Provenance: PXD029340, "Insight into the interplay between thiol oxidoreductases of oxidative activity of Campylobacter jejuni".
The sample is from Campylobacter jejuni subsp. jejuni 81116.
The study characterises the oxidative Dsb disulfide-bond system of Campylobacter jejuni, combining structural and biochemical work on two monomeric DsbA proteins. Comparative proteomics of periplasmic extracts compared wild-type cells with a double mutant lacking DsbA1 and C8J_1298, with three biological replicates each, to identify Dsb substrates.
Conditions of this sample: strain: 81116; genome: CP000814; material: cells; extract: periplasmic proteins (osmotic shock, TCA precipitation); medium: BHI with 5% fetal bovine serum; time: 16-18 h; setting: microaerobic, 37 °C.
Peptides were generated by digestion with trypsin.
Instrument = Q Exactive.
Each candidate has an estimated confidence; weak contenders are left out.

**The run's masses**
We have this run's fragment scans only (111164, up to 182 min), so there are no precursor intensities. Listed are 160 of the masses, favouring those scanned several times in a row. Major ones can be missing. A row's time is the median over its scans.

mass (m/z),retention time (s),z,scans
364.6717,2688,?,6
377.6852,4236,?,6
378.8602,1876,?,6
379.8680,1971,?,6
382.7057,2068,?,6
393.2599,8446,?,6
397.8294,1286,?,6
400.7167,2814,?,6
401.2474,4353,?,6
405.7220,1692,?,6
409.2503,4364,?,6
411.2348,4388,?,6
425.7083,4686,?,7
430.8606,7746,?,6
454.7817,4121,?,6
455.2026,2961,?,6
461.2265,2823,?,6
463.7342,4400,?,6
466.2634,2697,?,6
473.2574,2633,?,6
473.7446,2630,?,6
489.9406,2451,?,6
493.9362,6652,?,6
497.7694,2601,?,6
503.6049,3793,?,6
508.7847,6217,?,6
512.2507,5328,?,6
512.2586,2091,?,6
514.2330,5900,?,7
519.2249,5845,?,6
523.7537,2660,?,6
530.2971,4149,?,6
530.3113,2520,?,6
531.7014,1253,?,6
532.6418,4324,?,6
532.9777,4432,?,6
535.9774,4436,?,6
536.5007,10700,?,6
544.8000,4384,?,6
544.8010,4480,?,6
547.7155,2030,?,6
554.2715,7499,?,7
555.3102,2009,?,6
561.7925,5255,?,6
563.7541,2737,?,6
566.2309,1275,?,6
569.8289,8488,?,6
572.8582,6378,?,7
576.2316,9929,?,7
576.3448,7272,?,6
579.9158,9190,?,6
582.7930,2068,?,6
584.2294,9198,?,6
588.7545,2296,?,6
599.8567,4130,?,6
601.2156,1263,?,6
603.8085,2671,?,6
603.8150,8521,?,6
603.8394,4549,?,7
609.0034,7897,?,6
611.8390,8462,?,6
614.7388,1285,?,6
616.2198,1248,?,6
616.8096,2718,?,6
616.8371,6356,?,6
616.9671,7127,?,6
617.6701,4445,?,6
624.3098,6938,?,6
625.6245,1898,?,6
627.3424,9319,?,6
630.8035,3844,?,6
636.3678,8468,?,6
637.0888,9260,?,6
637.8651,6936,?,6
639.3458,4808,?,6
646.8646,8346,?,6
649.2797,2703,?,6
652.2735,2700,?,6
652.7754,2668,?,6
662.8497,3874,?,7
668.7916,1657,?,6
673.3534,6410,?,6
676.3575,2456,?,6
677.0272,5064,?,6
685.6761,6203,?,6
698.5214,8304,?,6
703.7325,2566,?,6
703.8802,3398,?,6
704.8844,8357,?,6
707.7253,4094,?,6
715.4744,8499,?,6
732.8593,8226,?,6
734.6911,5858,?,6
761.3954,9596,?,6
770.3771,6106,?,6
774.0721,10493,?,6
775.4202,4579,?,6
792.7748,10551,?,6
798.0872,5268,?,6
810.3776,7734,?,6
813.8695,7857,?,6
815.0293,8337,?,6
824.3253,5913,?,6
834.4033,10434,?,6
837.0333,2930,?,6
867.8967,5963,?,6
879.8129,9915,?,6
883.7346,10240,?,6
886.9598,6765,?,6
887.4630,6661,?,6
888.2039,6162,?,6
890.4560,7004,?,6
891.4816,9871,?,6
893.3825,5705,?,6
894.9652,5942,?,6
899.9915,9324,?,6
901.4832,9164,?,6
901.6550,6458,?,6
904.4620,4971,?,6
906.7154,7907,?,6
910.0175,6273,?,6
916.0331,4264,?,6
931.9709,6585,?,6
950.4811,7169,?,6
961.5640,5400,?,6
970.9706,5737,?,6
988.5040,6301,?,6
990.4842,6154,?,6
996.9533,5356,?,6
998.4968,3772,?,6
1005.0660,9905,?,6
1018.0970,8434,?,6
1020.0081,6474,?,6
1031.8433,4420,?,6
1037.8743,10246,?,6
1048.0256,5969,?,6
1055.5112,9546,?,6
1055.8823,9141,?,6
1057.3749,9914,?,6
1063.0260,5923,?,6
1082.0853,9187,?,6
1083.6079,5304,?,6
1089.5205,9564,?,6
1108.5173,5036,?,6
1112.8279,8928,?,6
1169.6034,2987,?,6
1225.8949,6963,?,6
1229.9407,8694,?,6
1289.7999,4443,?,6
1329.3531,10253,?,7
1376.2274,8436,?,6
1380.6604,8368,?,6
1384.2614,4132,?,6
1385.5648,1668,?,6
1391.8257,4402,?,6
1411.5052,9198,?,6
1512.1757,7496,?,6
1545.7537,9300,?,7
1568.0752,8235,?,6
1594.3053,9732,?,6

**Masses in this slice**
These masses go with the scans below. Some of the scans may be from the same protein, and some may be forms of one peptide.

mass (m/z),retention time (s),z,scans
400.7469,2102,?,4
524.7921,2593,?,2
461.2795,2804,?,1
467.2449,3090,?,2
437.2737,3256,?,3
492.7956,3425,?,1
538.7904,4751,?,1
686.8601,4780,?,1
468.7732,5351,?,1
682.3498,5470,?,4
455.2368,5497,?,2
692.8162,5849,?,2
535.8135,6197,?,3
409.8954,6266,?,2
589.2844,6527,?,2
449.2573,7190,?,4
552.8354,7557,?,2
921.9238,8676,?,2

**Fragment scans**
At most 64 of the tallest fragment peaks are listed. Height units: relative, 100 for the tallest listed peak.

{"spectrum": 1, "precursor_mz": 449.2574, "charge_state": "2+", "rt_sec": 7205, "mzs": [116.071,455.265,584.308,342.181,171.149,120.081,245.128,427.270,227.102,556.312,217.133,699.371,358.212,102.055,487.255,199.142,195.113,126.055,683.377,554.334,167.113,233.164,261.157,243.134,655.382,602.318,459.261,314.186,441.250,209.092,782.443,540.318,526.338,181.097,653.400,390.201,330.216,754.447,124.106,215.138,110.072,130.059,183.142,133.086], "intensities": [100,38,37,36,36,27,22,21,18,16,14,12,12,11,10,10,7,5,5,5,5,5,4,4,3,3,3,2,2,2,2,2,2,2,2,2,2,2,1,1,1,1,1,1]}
Peaks accounted for: 441.250 (y3 +FFK), 554.334 (y4 +I), 683.377 (y5 +E), 215.138 (b2 +TL), 102.055 (imm. E), 120.081 (imm. F)
Best match: TLEIFFK (40%); or something unlisted (60%)

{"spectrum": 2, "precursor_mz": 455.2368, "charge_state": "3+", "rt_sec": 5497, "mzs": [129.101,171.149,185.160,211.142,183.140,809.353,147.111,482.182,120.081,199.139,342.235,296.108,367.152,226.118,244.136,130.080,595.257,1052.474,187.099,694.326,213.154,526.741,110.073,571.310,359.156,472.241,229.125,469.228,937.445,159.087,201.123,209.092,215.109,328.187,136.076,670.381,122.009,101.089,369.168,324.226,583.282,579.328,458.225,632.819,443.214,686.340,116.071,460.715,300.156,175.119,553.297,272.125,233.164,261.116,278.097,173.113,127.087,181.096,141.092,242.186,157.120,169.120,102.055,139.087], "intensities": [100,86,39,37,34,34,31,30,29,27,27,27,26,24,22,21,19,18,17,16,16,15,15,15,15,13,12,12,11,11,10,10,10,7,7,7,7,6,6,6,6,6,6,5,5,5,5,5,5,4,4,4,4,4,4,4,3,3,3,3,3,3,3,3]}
Peaks accounted for: 147.111 (y1 +K), 296.108 (y2 +C[+45.9877]), 367.152 (y3 +A), 595.257 (y5 +ID), 694.326 (y6 +V), 809.353 (y7 +D), 937.445 (y8 +K), 469.228 (y8++), 1052.474 (y9 +D), 526.741 (y9++), 583.282 (y10++ +I), 632.819 (y11++ +V), 670.381 (b6), 129.101 (y1-H2O), 278.097 (y2-H2O), 460.715 (y8-NH3++), 171.149 (a2), 300.156 (int. IDA), 328.187 (int. VID), 359.156 (int. DKD), 443.214 (int. DVID), 458.225 (int. DKDV), 472.241 (int. IDKD)
Best match: VVIDKDVIDAC[+45.9877]K (99%)

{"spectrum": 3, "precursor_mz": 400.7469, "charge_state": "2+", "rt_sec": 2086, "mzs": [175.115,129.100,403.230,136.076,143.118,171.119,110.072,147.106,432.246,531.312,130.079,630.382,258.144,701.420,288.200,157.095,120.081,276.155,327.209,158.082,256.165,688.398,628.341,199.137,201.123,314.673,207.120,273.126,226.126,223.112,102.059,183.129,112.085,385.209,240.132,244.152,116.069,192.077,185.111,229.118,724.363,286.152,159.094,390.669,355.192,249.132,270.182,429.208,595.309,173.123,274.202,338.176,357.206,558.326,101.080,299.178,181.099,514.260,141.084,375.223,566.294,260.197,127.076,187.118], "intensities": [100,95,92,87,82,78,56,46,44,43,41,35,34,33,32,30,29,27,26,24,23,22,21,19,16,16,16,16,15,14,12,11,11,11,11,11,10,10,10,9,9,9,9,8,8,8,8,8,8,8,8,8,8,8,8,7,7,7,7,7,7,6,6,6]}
Peaks accounted for: 276.155 (y2 +EK), 375.223 (y3 +V), 432.246 (y4 +G), 531.312 (y5 +V), 630.382 (y6 +V), 701.420 (y7 +A), 270.182 (b3 +VAV), 258.144 (y2-H2O), 143.118 (a2), 256.165 (int. VVG), 385.209 (int. VGVE)
Best match: VAVVGVEK (99%)

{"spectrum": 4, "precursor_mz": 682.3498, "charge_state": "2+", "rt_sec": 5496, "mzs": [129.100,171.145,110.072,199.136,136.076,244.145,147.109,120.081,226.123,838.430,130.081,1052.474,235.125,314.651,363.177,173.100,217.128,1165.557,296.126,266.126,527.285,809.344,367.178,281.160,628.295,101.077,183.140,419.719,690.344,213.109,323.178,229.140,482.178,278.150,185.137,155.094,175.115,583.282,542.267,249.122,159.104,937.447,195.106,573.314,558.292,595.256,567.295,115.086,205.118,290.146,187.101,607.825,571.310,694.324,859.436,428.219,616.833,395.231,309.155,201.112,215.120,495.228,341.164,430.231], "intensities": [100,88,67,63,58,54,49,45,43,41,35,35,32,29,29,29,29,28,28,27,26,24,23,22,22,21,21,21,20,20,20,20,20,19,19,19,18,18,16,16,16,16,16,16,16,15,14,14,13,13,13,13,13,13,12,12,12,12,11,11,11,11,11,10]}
Same neutral mass as scan 2, in a different charge state and at about the same time. Recurring here: that scan's y5, y6, y7, y8, y9 and y10++.
Peaks accounted for: 595.256 (y5), 694.324 (y6 +V), 809.344 (y7 +D), 937.447 (y8 +K), 1052.474 (y9 +D), 1165.557 (y10 +I), 583.282 (y10++)
Best match: VVIDKDVIDAC[+45.9877]K (90%)

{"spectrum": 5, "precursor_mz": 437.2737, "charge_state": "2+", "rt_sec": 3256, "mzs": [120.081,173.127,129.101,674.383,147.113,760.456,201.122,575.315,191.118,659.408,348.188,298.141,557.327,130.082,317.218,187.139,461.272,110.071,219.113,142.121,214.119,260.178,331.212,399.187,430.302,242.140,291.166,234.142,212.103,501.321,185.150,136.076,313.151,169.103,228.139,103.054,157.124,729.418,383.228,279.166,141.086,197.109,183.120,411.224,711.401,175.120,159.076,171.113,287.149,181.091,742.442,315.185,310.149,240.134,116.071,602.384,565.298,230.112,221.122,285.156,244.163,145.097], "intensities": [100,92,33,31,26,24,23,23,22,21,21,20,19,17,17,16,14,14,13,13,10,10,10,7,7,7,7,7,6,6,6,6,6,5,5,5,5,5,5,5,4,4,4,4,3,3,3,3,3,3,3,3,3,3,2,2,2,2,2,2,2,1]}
Peaks accounted for: 147.113 (y1 +K), 317.218 (y3 +GL), 430.302 (y4 +I), 602.384 (y6 +TA), 659.408 (y7 +G), 760.456 (y8 +T), 557.327 (b6), 129.101 (y1-H2O), 742.442 (y8-H2O), 244.163 (a3)
Best match: ITGTAIGLK (90%)

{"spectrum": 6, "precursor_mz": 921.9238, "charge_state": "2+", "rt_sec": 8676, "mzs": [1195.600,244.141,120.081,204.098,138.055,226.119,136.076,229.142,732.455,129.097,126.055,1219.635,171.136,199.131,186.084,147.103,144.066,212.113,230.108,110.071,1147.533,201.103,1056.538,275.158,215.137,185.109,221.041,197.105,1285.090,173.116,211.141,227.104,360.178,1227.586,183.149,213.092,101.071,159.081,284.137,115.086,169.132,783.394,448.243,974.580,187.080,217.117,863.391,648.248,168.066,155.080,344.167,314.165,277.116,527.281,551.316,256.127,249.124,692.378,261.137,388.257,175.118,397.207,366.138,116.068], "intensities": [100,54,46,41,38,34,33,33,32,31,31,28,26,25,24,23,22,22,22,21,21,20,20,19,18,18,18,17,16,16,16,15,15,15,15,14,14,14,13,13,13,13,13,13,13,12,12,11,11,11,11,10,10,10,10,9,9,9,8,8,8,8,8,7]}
Peaks accounted for: 448.243 (y4), 1195.600 (y10), 221.041 (b2 +C[+45.9877]A), 648.248 (b6), 217.117 (y2-NH3), 120.081 (imm. F)
Best match: C[+45.9877]AAENLPNFFELDVSK (60%); or something unlisted (40%)

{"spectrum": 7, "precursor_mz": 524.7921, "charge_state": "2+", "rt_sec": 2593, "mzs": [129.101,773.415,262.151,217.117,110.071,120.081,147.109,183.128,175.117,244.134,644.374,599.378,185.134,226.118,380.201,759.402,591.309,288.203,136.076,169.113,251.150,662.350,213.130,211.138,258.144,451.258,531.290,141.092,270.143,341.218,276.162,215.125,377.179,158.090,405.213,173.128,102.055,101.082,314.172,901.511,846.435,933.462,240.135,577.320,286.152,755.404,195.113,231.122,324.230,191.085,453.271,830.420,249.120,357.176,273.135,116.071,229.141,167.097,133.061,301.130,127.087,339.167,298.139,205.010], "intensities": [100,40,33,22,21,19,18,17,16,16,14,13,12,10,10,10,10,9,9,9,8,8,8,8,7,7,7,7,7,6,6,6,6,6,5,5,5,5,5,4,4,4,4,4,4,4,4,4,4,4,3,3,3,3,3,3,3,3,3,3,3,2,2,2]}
Peaks accounted for: 175.117 (y1 +R), 288.203 (y2 +I), 531.290 (y4 +NE), 644.374 (y5 +I), 773.415 (y6 +E), 901.511 (y7 +K), 451.258 (y7++), 405.213 (b3 +FKE), 158.090 (y1-NH3), 755.404 (y6-H2O), 339.167 (int. EIN-H2O), 357.176 (int. EIN), 102.055 (imm. E), 120.081 (imm. F)
Best match: FKEINEIR (95%)

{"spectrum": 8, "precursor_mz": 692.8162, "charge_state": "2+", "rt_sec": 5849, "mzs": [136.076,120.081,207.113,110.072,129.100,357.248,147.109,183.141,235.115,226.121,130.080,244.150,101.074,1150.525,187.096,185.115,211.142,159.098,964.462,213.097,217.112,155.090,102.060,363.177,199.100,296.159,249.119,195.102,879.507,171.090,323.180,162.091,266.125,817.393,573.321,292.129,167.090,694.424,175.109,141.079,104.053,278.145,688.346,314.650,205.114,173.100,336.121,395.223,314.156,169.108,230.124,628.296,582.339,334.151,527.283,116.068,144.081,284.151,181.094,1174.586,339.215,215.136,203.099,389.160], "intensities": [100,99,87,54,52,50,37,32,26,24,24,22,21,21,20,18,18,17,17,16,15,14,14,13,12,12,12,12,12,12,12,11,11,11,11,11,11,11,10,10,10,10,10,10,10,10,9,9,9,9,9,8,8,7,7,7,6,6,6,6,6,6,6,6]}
Peaks accounted for: 357.248 (y3 +PLK), 573.321 (y5 +TD), 688.346 (y6 +D), 817.393 (y7 +E), 964.462 (y8 +F), 1150.525 (y10 +GE), 292.129 (b3 +SFG), 207.113 (a2), 120.081 (imm. F)
Best match: SFGEFEDTDPLK (99%)

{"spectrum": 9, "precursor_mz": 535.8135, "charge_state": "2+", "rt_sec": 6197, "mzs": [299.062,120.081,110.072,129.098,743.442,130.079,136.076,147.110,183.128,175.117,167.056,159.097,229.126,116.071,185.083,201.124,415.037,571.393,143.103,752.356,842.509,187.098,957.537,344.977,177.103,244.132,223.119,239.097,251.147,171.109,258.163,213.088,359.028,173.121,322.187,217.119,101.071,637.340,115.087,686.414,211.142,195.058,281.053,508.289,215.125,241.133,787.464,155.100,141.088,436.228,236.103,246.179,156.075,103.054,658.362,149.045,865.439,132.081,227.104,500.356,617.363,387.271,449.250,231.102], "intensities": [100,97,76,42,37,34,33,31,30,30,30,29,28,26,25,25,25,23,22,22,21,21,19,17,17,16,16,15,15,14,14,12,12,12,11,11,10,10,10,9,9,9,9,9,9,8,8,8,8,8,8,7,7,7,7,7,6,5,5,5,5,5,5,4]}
Peaks accounted for: 175.117 (y1 +R), 387.271 (y3 +LV), 500.356 (y4 +L), 571.393 (y5 +A), 686.414 (y6 +D), 743.442 (y7 +G), 842.509 (y8 +V), 957.537 (y9 +D), 201.124 (a2)
Best match: LDVGDALLVR (90%)

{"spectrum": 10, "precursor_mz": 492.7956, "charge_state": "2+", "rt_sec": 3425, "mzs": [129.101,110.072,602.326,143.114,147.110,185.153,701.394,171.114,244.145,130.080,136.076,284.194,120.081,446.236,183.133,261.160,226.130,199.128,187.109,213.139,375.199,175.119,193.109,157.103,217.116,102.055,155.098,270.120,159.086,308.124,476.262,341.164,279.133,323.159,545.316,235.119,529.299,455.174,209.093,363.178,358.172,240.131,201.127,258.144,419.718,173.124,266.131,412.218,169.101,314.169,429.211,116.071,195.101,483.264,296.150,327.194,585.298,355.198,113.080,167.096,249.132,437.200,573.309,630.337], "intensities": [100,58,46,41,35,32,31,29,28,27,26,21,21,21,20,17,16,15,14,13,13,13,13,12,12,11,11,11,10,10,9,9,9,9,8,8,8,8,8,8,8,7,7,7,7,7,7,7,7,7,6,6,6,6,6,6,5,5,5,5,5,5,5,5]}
Peaks accounted for: 147.110 (y1 +K), 261.160 (y2 +N), 375.199 (y3 +N), 446.236 (y4 +A), 602.326 (y6 +GV), 701.394 (y7 +V), 171.114 (b2 +GL), 284.194 (b3 +I), 129.101 (y1-H2O), 358.172 (y3-NH3), 429.211 (y4-NH3), 585.298 (y6-NH3)
Best match: GLIVGVANNK (99%)

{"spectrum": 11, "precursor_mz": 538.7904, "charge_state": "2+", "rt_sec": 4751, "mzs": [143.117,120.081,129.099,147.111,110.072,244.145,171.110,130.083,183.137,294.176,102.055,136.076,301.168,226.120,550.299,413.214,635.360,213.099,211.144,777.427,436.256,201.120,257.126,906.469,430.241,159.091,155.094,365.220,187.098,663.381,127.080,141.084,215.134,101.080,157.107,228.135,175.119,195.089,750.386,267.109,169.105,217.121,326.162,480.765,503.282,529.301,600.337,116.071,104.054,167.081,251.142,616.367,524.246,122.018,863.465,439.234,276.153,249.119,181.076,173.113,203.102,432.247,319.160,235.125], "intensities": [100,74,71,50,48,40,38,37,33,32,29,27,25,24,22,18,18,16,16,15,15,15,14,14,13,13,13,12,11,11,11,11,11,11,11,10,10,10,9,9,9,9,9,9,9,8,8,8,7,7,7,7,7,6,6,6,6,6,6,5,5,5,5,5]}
Peaks accounted for: 147.111 (y1 +K), 294.176 (y2 +F), 365.220 (y3 +A), 436.256 (y4 +A), 550.299 (y5 +N), 663.381 (y6 +I), 777.427 (y7 +N), 906.469 (y8 +E), 171.110 (b2 +GL), 143.117 (a2), 257.126 (int. NAA), 413.214 (int. NINA), 102.055 (imm. E), 120.081 (imm. F)
Best match: GLENINAAFK (99%)

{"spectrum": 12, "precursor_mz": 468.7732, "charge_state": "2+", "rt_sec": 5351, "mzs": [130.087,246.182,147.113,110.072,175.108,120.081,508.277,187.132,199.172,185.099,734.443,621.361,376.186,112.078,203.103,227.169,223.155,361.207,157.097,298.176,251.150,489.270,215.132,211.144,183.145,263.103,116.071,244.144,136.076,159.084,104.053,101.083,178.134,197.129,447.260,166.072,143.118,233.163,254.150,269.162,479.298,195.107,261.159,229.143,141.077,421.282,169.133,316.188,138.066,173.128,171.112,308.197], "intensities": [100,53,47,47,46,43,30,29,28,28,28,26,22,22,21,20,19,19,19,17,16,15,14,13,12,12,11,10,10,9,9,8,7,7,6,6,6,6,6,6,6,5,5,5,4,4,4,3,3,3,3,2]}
Peaks accounted for: 147.113 (y1 +K), 246.182 (y2 +V), 361.207 (y3 +D), 508.277 (y4 +F), 621.361 (y5 +I), 734.443 (y6 +L), 203.103 (b2 +TT), 316.188 (b3 +L), 130.087 (y1-NH3), 298.176 (b3-H2O), 175.108 (a2), 233.163 (int. IF-CO), 261.159 (int. IF), 263.103 (int. FD), 376.186 (int. IFD), 489.270 (int. LIFD), 120.081 (imm. F)
Best match: TTLIFDVK (99%)

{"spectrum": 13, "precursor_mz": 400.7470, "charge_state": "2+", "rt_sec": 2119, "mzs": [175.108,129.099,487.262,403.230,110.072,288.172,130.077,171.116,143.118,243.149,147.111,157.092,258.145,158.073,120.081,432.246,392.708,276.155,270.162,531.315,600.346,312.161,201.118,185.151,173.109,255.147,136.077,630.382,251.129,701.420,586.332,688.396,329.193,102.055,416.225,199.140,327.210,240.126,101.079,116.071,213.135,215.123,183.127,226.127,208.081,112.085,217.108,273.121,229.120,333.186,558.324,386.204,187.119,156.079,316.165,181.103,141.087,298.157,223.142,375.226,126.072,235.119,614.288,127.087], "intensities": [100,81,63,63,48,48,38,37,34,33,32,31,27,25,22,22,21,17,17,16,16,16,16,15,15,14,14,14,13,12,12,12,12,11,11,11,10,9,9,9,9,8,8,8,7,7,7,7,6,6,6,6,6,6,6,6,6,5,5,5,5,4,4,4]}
Same precursor as scan 3. The peaks in common include that scan's y2, y3, y4, y5, y6 and y7.
Peaks accounted for: 147.111 (y1 +K), 276.155 (y2 +E), 375.226 (y3 +V), 432.246 (y4 +G), 531.315 (y5 +V), 630.382 (y6 +V), 701.420 (y7 +A), 171.116 (b2 +VA), 258.145 (y2-H2O), 143.118 (a2), 102.055 (imm. E)
Best match: VAVVGVEK (99%)

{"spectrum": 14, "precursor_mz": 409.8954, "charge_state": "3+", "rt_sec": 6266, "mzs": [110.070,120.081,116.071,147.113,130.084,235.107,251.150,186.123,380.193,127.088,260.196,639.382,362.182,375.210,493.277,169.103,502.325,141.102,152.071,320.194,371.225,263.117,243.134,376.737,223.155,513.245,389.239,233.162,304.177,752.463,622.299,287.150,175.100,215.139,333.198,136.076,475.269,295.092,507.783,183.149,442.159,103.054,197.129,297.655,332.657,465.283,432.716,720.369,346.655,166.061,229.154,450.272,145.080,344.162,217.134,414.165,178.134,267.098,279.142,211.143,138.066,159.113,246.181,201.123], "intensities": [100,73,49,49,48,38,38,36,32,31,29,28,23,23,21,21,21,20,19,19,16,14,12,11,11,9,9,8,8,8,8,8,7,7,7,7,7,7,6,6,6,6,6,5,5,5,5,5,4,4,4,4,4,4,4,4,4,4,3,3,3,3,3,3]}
Peaks accounted for: 147.113 (y1 +K), 260.196 (y2 +L), 389.239 (y3 +E), 502.325 (y4 +L), 639.382 (y5 +H), 320.194 (y5++), 752.463 (y6 +I), 376.737 (y6++), 450.272 (y7++ +F), 507.783 (y8++ +D), 130.084 (y1-NH3), 371.225 (y3-H2O), 186.123 (a2), 215.139 (int. LE-CO), 223.155 (int. IH-CO), 243.134 (int. LE), 251.150 (int. IH), 362.182 (int. HLE-H2O), 380.193 (int. HLE), 493.277 (int. IHLE), 513.245 (int. DFIH), 110.070 (imm. H), 120.081 (imm. F)
Best match: NVDFIHLELK (99%)

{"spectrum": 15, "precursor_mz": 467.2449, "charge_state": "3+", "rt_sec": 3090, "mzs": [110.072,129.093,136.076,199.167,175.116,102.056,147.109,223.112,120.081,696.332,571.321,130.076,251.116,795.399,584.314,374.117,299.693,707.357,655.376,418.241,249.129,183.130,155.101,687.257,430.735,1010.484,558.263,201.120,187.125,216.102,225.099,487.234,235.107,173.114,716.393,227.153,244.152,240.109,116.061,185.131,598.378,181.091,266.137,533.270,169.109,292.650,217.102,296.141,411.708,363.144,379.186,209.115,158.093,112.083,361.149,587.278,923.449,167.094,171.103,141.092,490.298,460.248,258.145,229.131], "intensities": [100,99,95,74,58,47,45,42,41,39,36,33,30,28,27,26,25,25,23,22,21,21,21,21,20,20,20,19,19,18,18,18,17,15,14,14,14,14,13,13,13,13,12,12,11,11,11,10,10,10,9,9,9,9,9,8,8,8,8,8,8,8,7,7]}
Peaks accounted for: 175.116 (y1 +R), 418.241 (y3 +KD), 533.270 (y4 +D), 696.332 (y5 +Y), 795.399 (y6 +V), 923.449 (y7 +Q), 1010.484 (y8 +S), 587.278 (y9++ +Y), 158.093 (y1-NH3), 136.076 (imm. Y)
Best match: IIYSQVYDKDR (99%)

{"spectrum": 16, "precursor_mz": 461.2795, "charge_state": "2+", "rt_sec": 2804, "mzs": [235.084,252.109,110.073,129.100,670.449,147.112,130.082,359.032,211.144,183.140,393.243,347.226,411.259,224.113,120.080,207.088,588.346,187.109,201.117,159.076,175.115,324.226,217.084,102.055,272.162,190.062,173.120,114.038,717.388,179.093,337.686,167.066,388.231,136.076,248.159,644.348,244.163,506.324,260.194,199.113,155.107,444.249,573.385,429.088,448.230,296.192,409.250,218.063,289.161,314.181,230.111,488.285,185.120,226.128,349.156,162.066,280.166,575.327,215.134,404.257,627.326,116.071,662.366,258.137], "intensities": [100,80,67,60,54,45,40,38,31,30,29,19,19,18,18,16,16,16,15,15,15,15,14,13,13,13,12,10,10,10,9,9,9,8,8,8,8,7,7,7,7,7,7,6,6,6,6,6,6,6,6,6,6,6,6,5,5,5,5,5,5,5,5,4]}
Peaks accounted for: 147.112 (y1 +K), 260.194 (y2 +I), 347.226 (y3 +S), 670.449 (y6 +PLL), 404.257 (y7++ +H), 252.109 (b2 +NH), 349.156 (b3 +P), 575.327 (b5 +LL), 662.366 (b6 +S), 388.231 (b7++ +I), 235.084 (b2-NH3), 644.348 (b6-H2O), 224.113 (a2), 324.226 (int. PLL), 411.259 (int. PLLS), 110.073 (imm. H)
Best match: NHPLLSIK (99%)

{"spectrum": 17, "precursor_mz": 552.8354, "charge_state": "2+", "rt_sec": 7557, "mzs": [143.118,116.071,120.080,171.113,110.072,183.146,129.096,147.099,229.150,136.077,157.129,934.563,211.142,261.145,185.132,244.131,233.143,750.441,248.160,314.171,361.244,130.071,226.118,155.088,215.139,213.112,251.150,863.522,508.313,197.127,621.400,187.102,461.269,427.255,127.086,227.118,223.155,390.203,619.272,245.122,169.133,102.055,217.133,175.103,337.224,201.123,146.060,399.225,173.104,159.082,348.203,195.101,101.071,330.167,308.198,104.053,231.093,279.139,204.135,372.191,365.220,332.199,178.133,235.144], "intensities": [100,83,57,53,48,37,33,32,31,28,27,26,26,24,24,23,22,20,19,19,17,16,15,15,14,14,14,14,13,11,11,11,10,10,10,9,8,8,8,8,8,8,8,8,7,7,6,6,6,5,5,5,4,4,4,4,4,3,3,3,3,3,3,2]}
Peaks accounted for: 248.160 (y2 +TK), 361.244 (y3 +L), 508.313 (y4 +F), 621.400 (y5 +L), 750.441 (y6 +E), 863.522 (y7 +L), 934.563 (y8 +A), 171.113 (b2 +AV), 337.224 (b4-H2O), 143.118 (a2), 314.171 (int. ALE), 372.191 (int. ELF-H2O), 390.203 (int. ELF), 427.255 (int. ALEL), 102.055 (imm. E), 120.080 (imm. F)
Best match: AVALELFLTK (99%)

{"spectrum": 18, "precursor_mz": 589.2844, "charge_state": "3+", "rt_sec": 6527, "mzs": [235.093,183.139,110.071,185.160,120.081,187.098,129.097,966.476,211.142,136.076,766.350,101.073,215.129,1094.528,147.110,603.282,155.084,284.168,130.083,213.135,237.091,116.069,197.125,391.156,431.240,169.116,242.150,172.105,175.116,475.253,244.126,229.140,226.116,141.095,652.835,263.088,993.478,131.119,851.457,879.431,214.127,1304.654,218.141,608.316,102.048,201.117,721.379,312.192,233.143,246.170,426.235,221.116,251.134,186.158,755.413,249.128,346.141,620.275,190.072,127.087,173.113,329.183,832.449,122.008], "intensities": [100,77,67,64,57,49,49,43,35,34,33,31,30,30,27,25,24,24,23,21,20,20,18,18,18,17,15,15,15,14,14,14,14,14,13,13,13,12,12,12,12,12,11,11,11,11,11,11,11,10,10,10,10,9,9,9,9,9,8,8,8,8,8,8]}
Peaks accounted for: 147.110 (y1 +K), 284.168 (y2 +H), 431.240 (y3 +F), 603.282 (y5 +GD), 766.350 (y6 +Y), 879.431 (y7 +L), 993.478 (y8 +N), 1094.528 (y9 +T), 1304.654 (y11 +PI), 652.835 (y11++), 263.088 (b2 +C[+45.9877]I), 122.008 (a1), 235.093 (a2), 312.192 (int. PIT), 329.183 (int. ITN), 426.235 (int. PITN), 110.071 (imm. H), 120.081 (imm. F), 136.076 (imm. Y)
Best match: C[+45.9877]IQAPITNLYGDFHK (99%)

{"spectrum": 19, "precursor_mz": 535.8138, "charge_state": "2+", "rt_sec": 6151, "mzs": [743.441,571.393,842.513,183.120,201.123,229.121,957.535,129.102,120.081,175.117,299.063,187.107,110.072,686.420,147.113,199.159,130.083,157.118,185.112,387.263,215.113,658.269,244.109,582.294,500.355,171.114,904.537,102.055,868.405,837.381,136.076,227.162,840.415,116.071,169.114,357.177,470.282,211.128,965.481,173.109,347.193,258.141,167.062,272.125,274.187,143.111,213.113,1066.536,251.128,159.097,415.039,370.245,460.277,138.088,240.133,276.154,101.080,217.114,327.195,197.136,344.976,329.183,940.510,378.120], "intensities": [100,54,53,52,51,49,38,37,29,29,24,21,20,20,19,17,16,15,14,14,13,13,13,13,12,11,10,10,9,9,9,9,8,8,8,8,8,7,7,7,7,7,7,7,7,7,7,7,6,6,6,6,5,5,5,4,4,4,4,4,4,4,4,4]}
The same precursor as scan 9. The peaks in common include scan 9's y1, y4, y5, y6, y7, y8 and y9.
Peaks accounted for: 175.117 (y1 +R), 274.187 (y2 +V), 500.355 (y4 +LL), 571.393 (y5 +A), 686.420 (y6 +D), 743.441 (y7 +G), 842.513 (y8 +V), 957.535 (y9 +D), 229.121 (b2 +LD), 370.245 (y3-NH3), 940.510 (y9-NH3), 201.123 (a2), 272.125 (int. DVG), 357.177 (int. GDAL)
Best match: LDVGDALLVR (99%)

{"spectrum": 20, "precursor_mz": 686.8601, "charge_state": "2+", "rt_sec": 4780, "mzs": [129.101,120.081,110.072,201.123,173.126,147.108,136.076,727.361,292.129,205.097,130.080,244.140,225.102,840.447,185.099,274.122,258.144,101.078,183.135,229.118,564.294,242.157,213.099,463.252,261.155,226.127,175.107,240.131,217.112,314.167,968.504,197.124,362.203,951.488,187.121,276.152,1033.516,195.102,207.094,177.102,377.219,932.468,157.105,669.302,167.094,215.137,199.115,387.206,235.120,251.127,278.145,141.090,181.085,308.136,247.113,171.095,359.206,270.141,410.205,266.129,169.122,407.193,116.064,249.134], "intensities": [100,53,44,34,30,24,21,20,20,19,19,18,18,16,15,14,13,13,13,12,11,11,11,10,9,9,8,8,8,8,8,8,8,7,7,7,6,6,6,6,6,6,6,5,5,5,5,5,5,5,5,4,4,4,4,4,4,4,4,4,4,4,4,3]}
Peaks accounted for: 261.155 (y2 +NK), 362.203 (y3 +T), 463.252 (y4 +T), 564.294 (y5 +T), 727.361 (y6 +Y), 840.447 (y7 +I), 968.504 (y8 +Q), 205.097 (b2 +FG), 292.129 (b3 +S), 129.101 (y1-H2O), 274.122 (b3-H2O), 387.206 (b4-H2O), 177.102 (a2), 258.144 (int. GSL), 120.081 (imm. F), 136.076 (imm. Y)
Best match: FGSLQIYTTTNK (99%)

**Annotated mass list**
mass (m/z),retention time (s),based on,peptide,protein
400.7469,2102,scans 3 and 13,VAVVGVEK,rplY
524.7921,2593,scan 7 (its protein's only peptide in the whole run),FKEINEIR,CinA family protein (A0A5T1S3X5) (rests on one peptide)
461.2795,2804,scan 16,NHPLLSIK,D-2-hydroxyacid dehydrogenase (A0A626TR87)
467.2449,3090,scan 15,IIYSQVYDKDR,CmeR
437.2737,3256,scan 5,ITGTAIGLK,rplY
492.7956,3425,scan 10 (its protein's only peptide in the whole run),GLIVGVANNK,fabI (rests on one peptide)
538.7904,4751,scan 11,GLENINAAFK,rplY
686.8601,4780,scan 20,FGSLQIYTTTNK,D-2-hydroxyacid dehydrogenase (A0A626TR87)
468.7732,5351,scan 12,TTLIFDVK,rplY
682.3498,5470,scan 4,VVIDKDVIDAC[+45.9877]K,D-2-hydroxyacid dehydrogenase (A0A626TR87)
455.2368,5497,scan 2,VVIDKDVIDAC[+45.9877]K,D-2-hydroxyacid dehydrogenase (A0A626TR87)
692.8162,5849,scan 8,SFGEFEDTDPLK,cdtA
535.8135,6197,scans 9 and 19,LDVGDALLVR,rplY
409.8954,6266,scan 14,NVDFIHLELK,D-2-hydroxyacid dehydrogenase (A0A626TR87)
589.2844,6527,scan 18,C[+45.9877]IQAPITNLYGDFHK,cdtA
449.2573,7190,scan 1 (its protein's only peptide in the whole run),TLEIFFK (only a guess),"Uncharacterized protein (A0A1E7NLD8), if the peptide is right (rests on one peptide)"
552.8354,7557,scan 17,AVALELFLTK,CmeR
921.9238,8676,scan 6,C[+45.9877]AAENLPNFFELDVSK (uncertain),"rplY, if the peptide is right"

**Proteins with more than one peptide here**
- Scans 2, 4, 14, 16 and 20: 4 peptides of D-2-hydroxyacid dehydrogenase (F9S17_04510, A0A626TR87). These scans cover residues 22-33, 51-62, 182-191 and 266-273 of its 311 residues.
- Scans 3, 5, 9, 11, 12, 13 and 19: 5 peptides of Large ribosomal subunit protein bL25 (rplY, A8FKA0). These scans cover residues 32-41, 53-60, 104-112, 144-153 and 169-176 of its 178 residues. Scan 6 may belong here too.
- Scans 8 and 18: 2 peptides of Cytolethal distending toxin subunit A (cdtA, Q0PC56). These scans cover residues 33-44 and 216-230 of its 268 residues.
- Scans 15 and 17: 2 peptides of Transcriptional repressor (CmeR, E1CQ02). These scans cover residues 20-29 and 114-124 of its 210 residues.